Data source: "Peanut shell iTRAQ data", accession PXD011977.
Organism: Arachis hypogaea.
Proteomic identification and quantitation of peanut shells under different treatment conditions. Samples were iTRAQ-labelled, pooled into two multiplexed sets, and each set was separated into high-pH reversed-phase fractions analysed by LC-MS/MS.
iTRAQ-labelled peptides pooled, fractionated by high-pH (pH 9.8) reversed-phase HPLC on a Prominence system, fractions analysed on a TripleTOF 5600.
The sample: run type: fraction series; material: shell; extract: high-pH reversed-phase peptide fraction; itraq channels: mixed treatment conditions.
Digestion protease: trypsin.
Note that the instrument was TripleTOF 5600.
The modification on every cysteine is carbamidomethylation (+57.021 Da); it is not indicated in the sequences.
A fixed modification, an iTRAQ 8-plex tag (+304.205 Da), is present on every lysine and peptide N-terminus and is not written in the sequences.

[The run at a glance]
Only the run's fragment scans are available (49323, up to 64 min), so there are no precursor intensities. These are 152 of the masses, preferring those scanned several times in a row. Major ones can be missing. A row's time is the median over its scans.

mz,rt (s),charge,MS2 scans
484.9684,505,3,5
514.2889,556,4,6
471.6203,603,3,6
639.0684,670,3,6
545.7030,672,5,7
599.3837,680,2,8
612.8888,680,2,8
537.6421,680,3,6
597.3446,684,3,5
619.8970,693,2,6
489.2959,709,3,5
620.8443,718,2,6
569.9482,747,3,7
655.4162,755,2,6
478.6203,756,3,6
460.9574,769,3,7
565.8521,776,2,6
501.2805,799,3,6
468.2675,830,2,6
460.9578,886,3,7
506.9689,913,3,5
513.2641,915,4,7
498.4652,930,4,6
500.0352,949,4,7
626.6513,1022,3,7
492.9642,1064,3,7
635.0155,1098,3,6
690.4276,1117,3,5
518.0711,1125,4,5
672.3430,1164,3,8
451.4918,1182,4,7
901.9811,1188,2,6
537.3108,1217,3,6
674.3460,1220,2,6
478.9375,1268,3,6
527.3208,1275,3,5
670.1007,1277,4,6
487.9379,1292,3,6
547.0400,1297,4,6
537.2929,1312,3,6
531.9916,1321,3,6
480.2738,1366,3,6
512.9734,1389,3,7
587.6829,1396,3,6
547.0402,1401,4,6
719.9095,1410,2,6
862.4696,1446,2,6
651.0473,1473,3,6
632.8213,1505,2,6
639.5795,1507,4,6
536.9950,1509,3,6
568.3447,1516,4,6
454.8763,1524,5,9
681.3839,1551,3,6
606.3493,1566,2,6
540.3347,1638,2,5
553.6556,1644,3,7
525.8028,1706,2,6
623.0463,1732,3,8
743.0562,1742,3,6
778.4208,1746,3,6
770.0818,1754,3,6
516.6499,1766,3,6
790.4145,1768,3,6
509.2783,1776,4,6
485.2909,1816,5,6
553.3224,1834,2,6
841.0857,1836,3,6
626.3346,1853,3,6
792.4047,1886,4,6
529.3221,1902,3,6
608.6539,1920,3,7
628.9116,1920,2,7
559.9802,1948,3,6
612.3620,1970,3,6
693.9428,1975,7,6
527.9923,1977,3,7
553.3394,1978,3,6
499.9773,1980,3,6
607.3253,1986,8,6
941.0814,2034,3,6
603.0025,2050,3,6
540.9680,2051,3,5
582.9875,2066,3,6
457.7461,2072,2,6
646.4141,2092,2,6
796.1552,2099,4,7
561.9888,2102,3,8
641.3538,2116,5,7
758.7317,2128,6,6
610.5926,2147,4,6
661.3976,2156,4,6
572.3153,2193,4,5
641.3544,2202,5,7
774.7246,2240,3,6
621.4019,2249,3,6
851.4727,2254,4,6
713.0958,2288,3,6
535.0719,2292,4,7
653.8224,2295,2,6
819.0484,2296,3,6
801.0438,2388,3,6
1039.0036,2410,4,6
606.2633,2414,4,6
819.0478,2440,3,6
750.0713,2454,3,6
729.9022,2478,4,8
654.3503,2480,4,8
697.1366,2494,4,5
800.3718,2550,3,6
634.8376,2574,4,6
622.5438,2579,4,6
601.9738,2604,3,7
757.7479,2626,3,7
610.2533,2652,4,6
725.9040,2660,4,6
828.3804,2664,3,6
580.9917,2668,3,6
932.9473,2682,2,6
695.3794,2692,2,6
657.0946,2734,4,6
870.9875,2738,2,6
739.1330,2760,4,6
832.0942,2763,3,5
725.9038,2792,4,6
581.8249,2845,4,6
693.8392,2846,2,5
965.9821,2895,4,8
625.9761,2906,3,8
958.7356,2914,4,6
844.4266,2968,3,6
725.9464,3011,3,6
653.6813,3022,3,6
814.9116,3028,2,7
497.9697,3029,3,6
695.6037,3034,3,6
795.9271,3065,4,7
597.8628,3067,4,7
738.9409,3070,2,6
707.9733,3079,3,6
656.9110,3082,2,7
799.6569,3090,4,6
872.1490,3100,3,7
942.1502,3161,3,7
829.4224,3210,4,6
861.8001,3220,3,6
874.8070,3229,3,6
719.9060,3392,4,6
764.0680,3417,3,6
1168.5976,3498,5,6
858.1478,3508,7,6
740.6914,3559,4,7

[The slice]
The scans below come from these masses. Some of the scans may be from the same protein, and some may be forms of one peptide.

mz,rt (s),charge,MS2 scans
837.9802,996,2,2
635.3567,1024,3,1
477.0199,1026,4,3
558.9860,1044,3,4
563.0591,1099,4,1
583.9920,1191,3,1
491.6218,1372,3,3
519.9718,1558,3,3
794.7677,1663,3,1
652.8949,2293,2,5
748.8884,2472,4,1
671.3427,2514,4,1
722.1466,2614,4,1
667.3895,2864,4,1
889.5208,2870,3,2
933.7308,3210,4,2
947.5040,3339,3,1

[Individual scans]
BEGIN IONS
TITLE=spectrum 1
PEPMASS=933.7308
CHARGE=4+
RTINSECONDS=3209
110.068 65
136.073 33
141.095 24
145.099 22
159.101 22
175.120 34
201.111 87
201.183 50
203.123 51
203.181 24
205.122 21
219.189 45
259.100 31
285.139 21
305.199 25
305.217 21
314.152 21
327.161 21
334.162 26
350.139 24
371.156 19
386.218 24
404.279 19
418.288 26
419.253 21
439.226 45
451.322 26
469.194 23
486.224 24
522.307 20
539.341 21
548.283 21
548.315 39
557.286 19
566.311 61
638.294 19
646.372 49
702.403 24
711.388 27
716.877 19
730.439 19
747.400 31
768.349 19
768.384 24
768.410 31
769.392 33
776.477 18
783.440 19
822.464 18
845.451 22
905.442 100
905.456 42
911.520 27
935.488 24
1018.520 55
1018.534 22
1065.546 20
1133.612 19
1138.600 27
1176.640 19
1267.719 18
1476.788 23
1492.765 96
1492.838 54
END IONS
Fragment matches: 175.120 -> y1; 386.218 -> y4; 646.372 -> y6; 783.440 -> y7; 1138.600 -> y10; 1492.765 -> y13; 419.253 -> b1; 768.384 -> b4; 905.442 -> b5; 1018.520 -> b6; 566.311 -> b7 2+; 716.877 -> b10 2+; 136.073 -> Imm-Y; 769.392 -> b4 13C
Assignment: NEYGHLLVSDFSDSVASIPQENLQHFIGGPR picked at isotope +1
Conf.: 90%
Close rivals: none in contention

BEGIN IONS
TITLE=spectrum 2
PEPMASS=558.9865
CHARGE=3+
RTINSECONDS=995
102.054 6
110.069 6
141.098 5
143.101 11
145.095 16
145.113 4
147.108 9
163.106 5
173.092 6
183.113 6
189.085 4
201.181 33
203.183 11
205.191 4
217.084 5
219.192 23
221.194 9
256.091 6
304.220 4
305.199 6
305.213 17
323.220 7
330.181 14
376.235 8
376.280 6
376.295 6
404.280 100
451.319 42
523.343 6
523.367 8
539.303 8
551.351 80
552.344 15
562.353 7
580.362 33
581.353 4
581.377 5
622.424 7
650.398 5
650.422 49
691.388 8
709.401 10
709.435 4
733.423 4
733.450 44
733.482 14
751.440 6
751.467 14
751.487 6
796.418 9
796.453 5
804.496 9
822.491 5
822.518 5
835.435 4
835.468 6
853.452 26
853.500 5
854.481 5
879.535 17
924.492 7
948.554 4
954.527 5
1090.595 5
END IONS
Fragment matches: 451.319 -> y1; 580.362 -> y2; 709.401 -> y3; 853.452 -> y5; 924.492 -> y6; 404.280 -> b1; 551.351 -> b2; 650.422 -> b3; 751.467 -> b4; 822.491 -> b5; 879.535 -> b6; 562.353 -> y2-H2O; 691.388 -> y3-H2O; 835.435 -> y5-H2O; 733.450 -> b4-H2O; 804.496 -> b5-H2O; 948.554 -> b7-H2O; 376.280 -> a1; 622.424 -> a3; 173.092 -> internal-TA; 217.084 -> internal-SE; 102.054 -> Imm-E; 305.213 -> intact tag
Assignment: VFVTAGSEEK
Conf.: 99%
Close rivals: none in contention

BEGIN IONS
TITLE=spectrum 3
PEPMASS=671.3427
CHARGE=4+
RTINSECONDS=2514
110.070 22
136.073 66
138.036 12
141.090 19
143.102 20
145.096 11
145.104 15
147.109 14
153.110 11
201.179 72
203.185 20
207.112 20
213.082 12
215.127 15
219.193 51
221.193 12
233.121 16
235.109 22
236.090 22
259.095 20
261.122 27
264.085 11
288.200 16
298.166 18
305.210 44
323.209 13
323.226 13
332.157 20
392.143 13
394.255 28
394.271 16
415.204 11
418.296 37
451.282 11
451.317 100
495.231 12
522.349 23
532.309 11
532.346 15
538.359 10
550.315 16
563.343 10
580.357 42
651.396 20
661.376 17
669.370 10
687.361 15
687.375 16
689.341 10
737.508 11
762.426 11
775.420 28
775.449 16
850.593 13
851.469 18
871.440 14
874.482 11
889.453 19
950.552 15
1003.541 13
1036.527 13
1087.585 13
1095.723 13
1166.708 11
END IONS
Fragment matches: 451.317 -> y1; 580.357 -> y2; 418.296 -> b1; 532.346 -> b2; 661.376 -> b3; 775.420 -> b4; 874.482 -> b5; 1003.541 -> b6; 563.343 -> y2-NH3; 332.157 -> internal-PYA; 392.143 -> internal-DFE; 136.073 -> Imm-Y; 305.210 -> intact tag
Assignment: INENVETPYAYLDFEEK
Conf.: 99%
Close rivals: none in contention

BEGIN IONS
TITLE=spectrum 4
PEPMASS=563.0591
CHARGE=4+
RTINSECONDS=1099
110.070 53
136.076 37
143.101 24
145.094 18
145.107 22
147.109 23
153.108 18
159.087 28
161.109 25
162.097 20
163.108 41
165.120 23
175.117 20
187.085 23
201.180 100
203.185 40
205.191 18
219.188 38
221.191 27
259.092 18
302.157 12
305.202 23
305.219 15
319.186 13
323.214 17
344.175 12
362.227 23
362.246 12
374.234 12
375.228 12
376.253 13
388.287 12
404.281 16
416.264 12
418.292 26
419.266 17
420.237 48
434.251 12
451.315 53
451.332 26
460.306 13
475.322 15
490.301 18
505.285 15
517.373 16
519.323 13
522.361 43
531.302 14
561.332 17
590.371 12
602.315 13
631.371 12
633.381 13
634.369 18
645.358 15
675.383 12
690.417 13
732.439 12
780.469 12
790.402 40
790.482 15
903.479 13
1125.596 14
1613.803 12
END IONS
Fragment matches: 451.315 -> y1; 522.361 -> y2; 376.253 -> b1; 490.301 -> b2; 561.332 -> b3; 675.383 -> b4; 790.402 -> b5; 903.479 -> b6
Assignment: ANANDLPSVDANQIAK
Conf.: 90%
Close rivals: none in contention

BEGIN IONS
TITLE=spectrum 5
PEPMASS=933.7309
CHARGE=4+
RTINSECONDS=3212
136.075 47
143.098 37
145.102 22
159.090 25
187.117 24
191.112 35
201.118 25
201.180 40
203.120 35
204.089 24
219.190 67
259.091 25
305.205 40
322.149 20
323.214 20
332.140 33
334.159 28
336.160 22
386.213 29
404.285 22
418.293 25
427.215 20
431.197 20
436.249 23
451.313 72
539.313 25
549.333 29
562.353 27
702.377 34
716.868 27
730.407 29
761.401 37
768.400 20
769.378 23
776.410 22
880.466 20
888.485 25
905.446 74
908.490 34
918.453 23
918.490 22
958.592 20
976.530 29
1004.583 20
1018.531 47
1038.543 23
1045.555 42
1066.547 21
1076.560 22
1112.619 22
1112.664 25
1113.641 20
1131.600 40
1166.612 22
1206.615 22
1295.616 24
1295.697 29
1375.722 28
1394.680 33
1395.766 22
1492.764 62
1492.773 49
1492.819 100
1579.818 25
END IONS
Fragment matches: 386.213 -> y4; 1492.764 -> y13; 1076.560 -> y20 2+; 905.446 -> b5; 1018.531 -> b6; 1131.600 -> b7; 716.868 -> b10 2+; 1579.818 -> b11; 136.075 -> Imm-Y
Assignment: NEYGHLLVSDFSDSVASIPQENLQHFIGGPR picked at isotope +1
Conf.: 60%
Close rivals: another sequence or form (40%)

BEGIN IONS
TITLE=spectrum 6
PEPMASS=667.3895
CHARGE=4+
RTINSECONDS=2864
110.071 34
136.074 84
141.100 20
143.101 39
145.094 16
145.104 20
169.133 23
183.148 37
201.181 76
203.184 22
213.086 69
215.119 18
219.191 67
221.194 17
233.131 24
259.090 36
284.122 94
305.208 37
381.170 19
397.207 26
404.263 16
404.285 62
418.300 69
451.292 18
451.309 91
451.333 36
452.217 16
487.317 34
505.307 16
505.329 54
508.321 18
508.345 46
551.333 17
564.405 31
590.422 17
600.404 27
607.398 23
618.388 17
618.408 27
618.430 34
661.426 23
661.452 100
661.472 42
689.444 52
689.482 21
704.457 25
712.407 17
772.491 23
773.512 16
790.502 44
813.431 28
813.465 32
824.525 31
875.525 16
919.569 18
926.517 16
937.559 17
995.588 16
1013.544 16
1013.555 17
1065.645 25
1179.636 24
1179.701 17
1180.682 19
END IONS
Fragment matches: 564.405 -> y2; 661.452 -> y3; 824.525 -> y4; 418.300 -> b1; 505.329 -> b2; 618.408 -> b3; 689.444 -> b4; 790.502 -> b5; 937.559 -> b6; 1065.645 -> b7; 487.317 -> b2-H2O; 600.404 -> b3-H2O; 772.491 -> b5-H2O; 919.569 -> b6-H2O; 590.422 -> a3; 284.122 -> internal-APD; 397.207 -> internal-PDAI; 452.217 -> internal-PAPDA; 136.074 -> Imm-Y
Assignment: LSIATFQNPAPDAIVYPLK
Conf.: 99%
Close rivals: none in contention

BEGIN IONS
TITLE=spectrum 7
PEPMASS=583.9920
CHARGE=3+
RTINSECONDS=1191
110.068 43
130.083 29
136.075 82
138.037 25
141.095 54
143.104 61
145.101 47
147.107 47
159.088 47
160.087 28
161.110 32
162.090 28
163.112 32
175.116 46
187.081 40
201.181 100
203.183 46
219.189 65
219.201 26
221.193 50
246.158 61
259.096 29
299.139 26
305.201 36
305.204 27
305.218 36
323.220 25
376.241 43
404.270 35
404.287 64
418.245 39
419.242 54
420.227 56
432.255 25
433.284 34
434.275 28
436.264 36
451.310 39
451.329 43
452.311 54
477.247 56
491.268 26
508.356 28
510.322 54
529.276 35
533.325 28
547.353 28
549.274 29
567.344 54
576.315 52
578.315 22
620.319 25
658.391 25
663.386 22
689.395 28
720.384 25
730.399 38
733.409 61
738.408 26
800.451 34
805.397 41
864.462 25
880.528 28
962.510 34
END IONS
Fragment matches: 175.116 -> y1; 420.227 -> y4; 477.247 -> y5; 576.315 -> y6; 689.395 -> y7; 962.510 -> b6; 578.315 -> prec-NH3 3+
Assignment: QSVDEVVLVGGSTR
Conf.: 90%
Close rivals: none in contention

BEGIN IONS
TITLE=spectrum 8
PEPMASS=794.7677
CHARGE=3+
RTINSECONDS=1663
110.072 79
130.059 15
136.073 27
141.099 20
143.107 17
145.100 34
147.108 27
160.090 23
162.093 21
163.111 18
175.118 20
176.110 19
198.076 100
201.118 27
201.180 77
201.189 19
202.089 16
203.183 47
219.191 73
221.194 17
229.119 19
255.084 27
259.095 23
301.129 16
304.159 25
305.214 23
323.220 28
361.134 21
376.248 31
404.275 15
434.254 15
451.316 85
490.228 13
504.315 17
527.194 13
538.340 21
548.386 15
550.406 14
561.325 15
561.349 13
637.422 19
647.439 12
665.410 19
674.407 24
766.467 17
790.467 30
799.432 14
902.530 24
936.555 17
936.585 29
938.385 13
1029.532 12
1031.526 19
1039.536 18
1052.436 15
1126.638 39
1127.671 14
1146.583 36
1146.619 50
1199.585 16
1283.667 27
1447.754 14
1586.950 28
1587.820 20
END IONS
Fragment matches: 451.316 -> y1; 665.410 -> y3; 766.467 -> y4; 936.555 -> y6; 376.248 -> b1; 504.315 -> b2; 561.325 -> b3; 674.407 -> b4; 902.530 -> b6; 1146.583 -> b8; 1283.667 -> b9; 110.072 -> Imm-H; 136.073 -> Imm-Y
Assignment: AQGILDEDHYGLTDVK
Conf.: 99%
Close rivals: none in contention

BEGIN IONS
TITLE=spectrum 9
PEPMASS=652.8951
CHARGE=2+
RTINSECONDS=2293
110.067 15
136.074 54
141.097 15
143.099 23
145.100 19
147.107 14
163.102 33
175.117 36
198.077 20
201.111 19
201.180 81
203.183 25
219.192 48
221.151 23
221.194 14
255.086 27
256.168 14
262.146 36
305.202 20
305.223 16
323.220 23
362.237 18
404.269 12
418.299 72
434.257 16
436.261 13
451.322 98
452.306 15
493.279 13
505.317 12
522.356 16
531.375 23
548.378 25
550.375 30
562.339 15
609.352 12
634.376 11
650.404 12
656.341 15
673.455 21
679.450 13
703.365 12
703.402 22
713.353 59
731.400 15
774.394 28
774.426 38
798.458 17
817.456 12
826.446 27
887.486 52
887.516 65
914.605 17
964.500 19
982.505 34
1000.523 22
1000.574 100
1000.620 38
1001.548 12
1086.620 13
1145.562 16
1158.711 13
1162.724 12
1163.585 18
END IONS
Fragment matches: 175.117 -> y1; 262.146 -> y2; 703.365 -> y6; 774.394 -> y7; 887.486 -> y8; 418.299 -> b1; 531.375 -> b2; 673.455 -> b4; 914.605 -> b6
Assignment: LLAALQESR
Conf.: 99%
Close rivals: none in contention

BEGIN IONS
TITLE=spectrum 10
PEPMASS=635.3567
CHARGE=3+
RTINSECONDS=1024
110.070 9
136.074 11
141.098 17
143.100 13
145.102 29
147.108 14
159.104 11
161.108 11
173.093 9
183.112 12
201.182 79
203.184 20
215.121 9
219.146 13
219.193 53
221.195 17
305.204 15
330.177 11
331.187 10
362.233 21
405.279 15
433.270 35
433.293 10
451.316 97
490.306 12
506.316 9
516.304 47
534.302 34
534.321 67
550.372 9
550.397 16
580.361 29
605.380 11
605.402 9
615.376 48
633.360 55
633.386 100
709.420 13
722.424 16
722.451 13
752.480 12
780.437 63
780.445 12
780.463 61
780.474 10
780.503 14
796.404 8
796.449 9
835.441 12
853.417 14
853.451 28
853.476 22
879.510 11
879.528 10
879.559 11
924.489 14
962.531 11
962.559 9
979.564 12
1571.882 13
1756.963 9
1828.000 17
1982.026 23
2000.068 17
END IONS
Relative to scan 2, the neutral mass is about 229.11 Da heavier. Shared peaks include scan 2's y1, y2, y5 and y6. Shifted by that mass: scan 2's b1 to 633.386 (b4 here), b2 to 780.463 (b5 here), b3 to 879.528 (b6 here).
Fragment matches: 451.316 -> y1; 580.361 -> y2; 853.451 -> y5; 924.489 -> y6; 362.233 -> b1; 433.270 -> b2; 534.321 -> b3; 633.386 -> b4; 780.463 -> b5; 879.528 -> b6; 835.441 -> y5-H2O; 516.304 -> b3-H2O; 615.376 -> b4-H2O; 962.559 -> b7-H2O; 405.279 -> a2; 506.316 -> a3; 173.093 -> internal-AT
Assignment: GATVFVTAGSEEK
Conf.: 99%
Close rivals: none in contention

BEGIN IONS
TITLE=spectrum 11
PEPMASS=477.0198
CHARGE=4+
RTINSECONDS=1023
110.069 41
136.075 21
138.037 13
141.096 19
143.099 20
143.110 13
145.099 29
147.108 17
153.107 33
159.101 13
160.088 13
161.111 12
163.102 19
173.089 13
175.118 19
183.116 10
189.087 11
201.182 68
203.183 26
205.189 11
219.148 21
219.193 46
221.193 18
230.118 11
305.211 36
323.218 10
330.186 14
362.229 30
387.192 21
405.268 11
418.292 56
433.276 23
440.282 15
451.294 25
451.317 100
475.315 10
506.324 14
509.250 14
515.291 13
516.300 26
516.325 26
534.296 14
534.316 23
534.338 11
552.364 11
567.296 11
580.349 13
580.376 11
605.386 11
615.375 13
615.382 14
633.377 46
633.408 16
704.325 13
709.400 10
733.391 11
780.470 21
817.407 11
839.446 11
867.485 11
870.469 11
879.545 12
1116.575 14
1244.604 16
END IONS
Fragment matches: 451.317 -> y1; 709.400 -> y3; 362.229 -> b1; 433.276 -> b2; 534.316 -> b3; 633.377 -> b4; 780.470 -> b5; 516.300 -> b3-H2O; 615.375 -> b4-H2O; 405.268 -> a2; 506.324 -> a3; 605.386 -> a4; 305.211 -> intact tag
Assignment: GATVFVTAGSEEK picked at isotope +1
Conf.: 99%
Close rivals: none in contention

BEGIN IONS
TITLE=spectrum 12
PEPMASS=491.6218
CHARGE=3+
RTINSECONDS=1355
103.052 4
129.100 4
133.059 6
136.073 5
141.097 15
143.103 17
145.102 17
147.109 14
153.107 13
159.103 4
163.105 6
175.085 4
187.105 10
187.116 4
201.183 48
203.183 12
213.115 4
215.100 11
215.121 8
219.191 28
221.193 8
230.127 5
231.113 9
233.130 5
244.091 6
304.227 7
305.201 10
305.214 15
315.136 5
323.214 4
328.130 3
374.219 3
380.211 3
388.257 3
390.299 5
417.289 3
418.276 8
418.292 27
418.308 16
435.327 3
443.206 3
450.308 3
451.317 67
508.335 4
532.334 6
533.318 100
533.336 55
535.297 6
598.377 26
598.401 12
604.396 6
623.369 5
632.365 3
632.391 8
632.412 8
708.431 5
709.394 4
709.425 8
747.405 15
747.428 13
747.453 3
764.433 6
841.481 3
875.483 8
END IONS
Fragment matches: 451.317 -> y1; 598.377 -> y2; 841.481 -> y4; 418.292 -> b1; 533.318 -> b2; 632.391 -> b3; 747.428 -> b4; 875.483 -> b5; 708.431 -> y3-H2O; 709.425 -> y3-NH3; 390.299 -> a1; 604.396 -> a3; 305.214 -> intact tag
Assignment: LDVDQFK
Conf.: 99%
Close rivals: none in contention

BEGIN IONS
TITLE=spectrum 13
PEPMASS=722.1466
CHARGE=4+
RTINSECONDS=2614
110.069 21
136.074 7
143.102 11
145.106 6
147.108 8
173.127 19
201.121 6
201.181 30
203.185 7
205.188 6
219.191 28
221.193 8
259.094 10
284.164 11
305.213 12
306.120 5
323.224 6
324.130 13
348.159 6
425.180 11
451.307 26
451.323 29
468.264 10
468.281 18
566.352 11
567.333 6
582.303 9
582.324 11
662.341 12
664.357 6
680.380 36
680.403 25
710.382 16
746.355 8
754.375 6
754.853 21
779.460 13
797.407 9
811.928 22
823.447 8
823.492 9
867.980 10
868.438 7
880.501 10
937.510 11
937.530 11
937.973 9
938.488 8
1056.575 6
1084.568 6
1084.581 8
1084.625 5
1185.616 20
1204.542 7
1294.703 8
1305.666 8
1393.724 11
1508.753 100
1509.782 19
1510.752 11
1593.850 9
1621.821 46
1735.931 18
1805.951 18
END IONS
Fragment matches: 451.323 -> y1; 566.352 -> y2; 680.380 -> y3; 779.460 -> y4; 880.501 -> y5; 468.281 -> b1; 582.324 -> b2; 710.382 -> b4; 823.447 -> b5; 937.510 -> b6; 1084.568 -> b7; 1185.616 -> b8; 1393.724 -> b10; 1508.753 -> b11; 1621.821 -> b12; 1805.951 -> b14; 567.333 -> y8-H2O 2+; 680.403 -> y10-H2O 2+; 1305.666 -> b9-NH3; 746.355 -> b11-NH3 2+; 937.973 -> b15-H2O 2+; 938.488 -> b15-NH3 2+; 1593.850 -> a12; 324.130 -> internal-HAD; 425.180 -> internal-THAD; 110.069 -> Imm-H; 136.074 -> Imm-Y; 305.213 -> intact tag
Assignment: YNAGLNFTHADLIASLTVNDK
Conf.: 99%
Close rivals: none in contention

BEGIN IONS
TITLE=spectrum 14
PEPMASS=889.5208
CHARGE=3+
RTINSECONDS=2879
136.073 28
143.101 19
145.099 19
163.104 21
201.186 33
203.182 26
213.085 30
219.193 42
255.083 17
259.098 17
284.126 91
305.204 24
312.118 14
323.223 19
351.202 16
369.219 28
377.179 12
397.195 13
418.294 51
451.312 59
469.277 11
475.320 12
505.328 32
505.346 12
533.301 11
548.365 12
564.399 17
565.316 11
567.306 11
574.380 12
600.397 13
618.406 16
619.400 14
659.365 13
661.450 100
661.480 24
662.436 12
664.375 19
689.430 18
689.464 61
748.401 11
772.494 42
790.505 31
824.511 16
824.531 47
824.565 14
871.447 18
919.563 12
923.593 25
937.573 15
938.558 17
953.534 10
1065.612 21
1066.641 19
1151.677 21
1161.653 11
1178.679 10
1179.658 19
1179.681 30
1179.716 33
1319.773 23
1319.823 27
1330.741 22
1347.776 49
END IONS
The same neutral mass as scan 6, in a different charge state and at about the same time. Recurring here: that scan's b1, b2, b3, b5, b6, y2, y3 and y4.
Fragment matches: 451.312 -> y1; 564.399 -> y2; 661.450 -> y3; 824.511 -> y4; 923.593 -> y5; 1319.773 -> y9; 418.294 -> b1; 505.328 -> b2; 618.406 -> b3; 689.464 -> b4; 790.505 -> b5; 937.573 -> b6; 1065.612 -> b7; 1179.658 -> b8; 1347.776 -> b10; 600.397 -> b3-H2O; 772.494 -> b5-H2O; 919.563 -> b6-H2O; 1161.653 -> b8-H2O; 1330.741 -> b10-NH3; 213.085 -> internal-PD; 377.179 -> internal-TFQ; 136.073 -> Imm-Y
Assignment: LSIATFQNPAPDAIVYPLK
Conf.: 99%
Close rivals: none in contention

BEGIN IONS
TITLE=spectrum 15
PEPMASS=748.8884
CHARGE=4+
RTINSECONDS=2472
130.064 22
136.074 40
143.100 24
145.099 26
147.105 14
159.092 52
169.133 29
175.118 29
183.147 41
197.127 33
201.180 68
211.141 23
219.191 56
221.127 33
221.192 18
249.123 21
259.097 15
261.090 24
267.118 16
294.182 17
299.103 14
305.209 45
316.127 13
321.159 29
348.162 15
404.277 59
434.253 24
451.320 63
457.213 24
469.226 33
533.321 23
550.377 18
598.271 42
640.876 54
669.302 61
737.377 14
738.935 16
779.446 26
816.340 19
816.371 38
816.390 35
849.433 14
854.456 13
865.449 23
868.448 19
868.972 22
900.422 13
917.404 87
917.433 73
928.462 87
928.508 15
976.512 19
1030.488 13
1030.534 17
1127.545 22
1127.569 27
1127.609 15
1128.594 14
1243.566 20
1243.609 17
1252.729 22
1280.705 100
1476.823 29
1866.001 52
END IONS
Fragment matches: 175.118 -> y1; 469.226 -> y3; 598.271 -> y4; 669.302 -> y5; 816.371 -> y6; 917.404 -> y7; 1030.488 -> y8; 1127.545 -> y9; 404.277 -> b1; 533.321 -> b2; 640.876 -> b6 2+; 1476.823 -> b8; 738.935 -> b8 2+; 868.972 -> b10 2+; 1866.001 -> b11; 321.159 -> y2-NH3; 457.213 -> internal-PVME; 136.074 -> Imm-Y
Assignment: VEEGEKPVMEEPITFAEMYR
Conf.: 99%
Close rivals: none in contention

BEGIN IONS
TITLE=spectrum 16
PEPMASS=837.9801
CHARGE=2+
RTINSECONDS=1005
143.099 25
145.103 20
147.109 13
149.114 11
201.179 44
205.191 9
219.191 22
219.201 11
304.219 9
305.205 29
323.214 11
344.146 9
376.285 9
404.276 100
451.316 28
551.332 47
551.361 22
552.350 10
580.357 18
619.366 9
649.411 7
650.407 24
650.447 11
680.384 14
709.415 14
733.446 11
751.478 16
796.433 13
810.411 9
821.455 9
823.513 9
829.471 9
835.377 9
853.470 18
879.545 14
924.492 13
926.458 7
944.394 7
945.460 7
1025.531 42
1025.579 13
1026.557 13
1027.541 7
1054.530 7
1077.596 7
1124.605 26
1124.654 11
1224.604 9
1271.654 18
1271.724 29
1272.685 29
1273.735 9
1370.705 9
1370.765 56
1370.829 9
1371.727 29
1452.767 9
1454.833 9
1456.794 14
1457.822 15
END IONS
Same neutral mass as scan 2, at another charge and at about the same time. The peaks in common include scan 2's b1, b3, b4, y1, y2, y3, y5 and y6.
Fragment matches: 451.316 -> y1; 580.357 -> y2; 709.415 -> y3; 796.433 -> y4; 853.470 -> y5; 924.492 -> y6; 1025.531 -> y7; 1124.605 -> y8; 1271.654 -> y9; 404.276 -> b1; 650.407 -> b3; 751.478 -> b4; 733.446 -> b4-H2O; 1077.596 -> b8-H2O; 376.285 -> a1; 829.471 -> prec-NH3 2+
Assignment: VFVTAGSEEK
Conf.: 99%
Close rivals: none in contention

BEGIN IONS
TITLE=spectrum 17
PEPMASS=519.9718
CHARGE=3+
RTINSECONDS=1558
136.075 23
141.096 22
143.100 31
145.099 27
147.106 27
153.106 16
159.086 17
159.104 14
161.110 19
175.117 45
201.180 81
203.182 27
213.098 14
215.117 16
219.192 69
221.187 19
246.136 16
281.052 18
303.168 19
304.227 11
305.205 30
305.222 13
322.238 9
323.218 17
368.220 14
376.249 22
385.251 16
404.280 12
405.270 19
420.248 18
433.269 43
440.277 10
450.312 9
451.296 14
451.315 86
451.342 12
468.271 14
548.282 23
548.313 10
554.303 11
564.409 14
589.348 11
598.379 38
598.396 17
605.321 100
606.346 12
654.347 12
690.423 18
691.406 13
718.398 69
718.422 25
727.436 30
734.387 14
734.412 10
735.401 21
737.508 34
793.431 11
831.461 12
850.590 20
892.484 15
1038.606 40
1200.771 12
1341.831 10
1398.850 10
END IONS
Fragment matches: 451.315 -> y1; 598.379 -> y2; 727.436 -> y3; 605.321 -> b3; 718.398 -> b4
Assignment: GQDIIEFK
Conf.: 75%
Close rivals: another sequence or form (25%)

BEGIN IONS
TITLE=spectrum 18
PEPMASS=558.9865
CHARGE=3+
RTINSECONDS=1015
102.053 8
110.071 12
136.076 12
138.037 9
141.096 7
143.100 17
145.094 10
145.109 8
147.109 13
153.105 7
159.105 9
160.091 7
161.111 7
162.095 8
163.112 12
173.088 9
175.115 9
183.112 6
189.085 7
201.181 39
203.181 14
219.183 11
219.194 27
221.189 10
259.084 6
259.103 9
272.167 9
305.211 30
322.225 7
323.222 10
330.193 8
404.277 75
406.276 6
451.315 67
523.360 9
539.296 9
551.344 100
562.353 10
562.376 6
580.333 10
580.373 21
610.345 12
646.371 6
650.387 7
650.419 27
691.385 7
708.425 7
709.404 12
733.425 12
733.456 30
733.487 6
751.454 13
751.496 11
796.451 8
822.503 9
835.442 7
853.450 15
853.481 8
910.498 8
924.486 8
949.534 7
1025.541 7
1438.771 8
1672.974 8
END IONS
Same precursor as scan 2 and at about the same time. Shared peaks include scan 2's b2, b3, b4, b5, y1, y3, y5 and y6.
Fragment matches: 451.315 -> y1; 709.404 -> y3; 796.451 -> y4; 853.450 -> y5; 924.486 -> y6; 1025.541 -> y7; 404.277 -> b1; 551.344 -> b2; 650.419 -> b3; 751.454 -> b4; 822.503 -> b5; 562.353 -> y2-H2O; 691.385 -> y3-H2O; 835.442 -> y5-H2O; 733.456 -> b4-H2O; 523.360 -> a2; 305.211 -> intact tag
Assignment: VFVTAGSEEK
Conf.: 99%
Close rivals: none in contention

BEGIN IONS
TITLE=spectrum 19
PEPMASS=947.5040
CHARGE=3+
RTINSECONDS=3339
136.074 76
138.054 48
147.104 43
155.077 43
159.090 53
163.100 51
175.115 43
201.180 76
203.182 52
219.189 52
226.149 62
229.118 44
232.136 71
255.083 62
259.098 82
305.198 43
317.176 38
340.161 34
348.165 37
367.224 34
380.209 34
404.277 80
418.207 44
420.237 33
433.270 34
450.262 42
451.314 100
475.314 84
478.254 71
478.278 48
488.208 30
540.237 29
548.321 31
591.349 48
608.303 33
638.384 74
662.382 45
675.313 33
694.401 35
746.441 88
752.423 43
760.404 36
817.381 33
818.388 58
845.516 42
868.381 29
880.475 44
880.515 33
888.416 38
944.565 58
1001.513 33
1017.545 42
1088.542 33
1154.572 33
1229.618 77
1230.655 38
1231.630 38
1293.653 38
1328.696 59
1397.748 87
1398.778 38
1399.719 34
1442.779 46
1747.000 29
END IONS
Fragment matches: 232.136 -> y2; 418.207 -> y4; 817.381 -> y8; 888.416 -> y9; 1001.513 -> y10; 1088.542 -> y11; 1397.748 -> y14; 404.277 -> b1; 475.314 -> b2; 638.384 -> b3; 752.423 -> b4; 880.475 -> b5; 1229.618 -> b8; 1328.696 -> b9; 136.074 -> Imm-Y; 818.388 -> y8 13C
Assignment: VAYNQFSDVIPVISLAGINDADGR picked at isotope +2
Conf.: 99%
Close rivals: none in contention

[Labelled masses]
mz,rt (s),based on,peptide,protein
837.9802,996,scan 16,VFVTAGSEEK,Enoyl reductase (ER) domain-containing protein (A0A445BBA7)
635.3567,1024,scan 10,GATVFVTAGSEEK,Enoyl reductase (ER) domain-containing protein (A0A445BBA7)
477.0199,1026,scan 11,GATVFVTAGSEEK picked at isotope +1,Enoyl reductase (ER) domain-containing protein (A0A445BBA7)
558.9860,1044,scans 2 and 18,VFVTAGSEEK,Enoyl reductase (ER) domain-containing protein (A0A445BBA7)
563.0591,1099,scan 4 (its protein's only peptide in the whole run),ANANDLPSVDANQIAK,Dihydrodipicolinate reductase-like protein (A0A444XW37) (rests on one peptide)
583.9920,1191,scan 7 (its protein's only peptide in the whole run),QSVDEVVLVGGSTR,Heat shock cognate 70 kDa protein (A0A445DAB5) (rests on one peptide)
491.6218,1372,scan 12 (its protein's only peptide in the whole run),LDVDQFK,Uncharacterized protein (A0A445ABE3) (rests on one peptide)
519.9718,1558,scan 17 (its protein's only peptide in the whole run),GQDIIEFK (uncertain),"Aspartic peptidase DDI1-type domain-containing protein (A0A444Z3Z8), if the peptide is right (rests on one peptide)"
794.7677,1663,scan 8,AQGILDEDHYGLTDVK,"Lon protease homolog, mitochondrial (A0A444XK44)"
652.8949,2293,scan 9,LLAALQESR,"Lon protease homolog, mitochondrial (A0A444XK44)"
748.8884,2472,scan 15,VEEGEKPVMEEPITFAEMYR,F3H
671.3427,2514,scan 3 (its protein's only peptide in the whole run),INENVETPYAYLDFEEK,Bet v I/Major latex protein domain-containing protein (A0A445C4V2) (rests on one peptide)
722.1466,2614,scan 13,YNAGLNFTHADLIASLTVNDK,Mitochondrial outer membrane protein porin (A0A445DP69)
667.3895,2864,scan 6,LSIATFQNPAPDAIVYPLK,F3H
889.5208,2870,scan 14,LSIATFQNPAPDAIVYPLK,F3H
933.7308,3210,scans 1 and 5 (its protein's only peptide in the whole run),NEYGHLLVSDFSDSVASIPQENLQHFIGGPR picked at isotope +1,Transcription factor 25 (A0A445ACU7) (rests on one peptide)
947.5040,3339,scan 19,VAYNQFSDVIPVISLAGINDADGR picked at isotope +2,F3H

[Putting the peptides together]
- Scans 2, 10, 11, 16 and 18: 2 peptides of Enoyl reductase (ER) domain-containing protein (Ahy_A10g051034, A0A445BBA7). These scans cover residues 210-222 of its 371 residues.
- Scans 6, 14, 15 and 19: 3 peptides of Naringenin,2-oxoglutarate 3-dioxygenase (F3H, A0A0K0KCL2). These scans cover residues 30-53 and 287-325 of its 366 residues.
- Scans 8 and 9: 2 peptides of Lon protease homolog, mitochondrial (Ahy_B09g096340, A0A444XK44). These scans cover residues 134-142 and 435-450 of its 995 residues.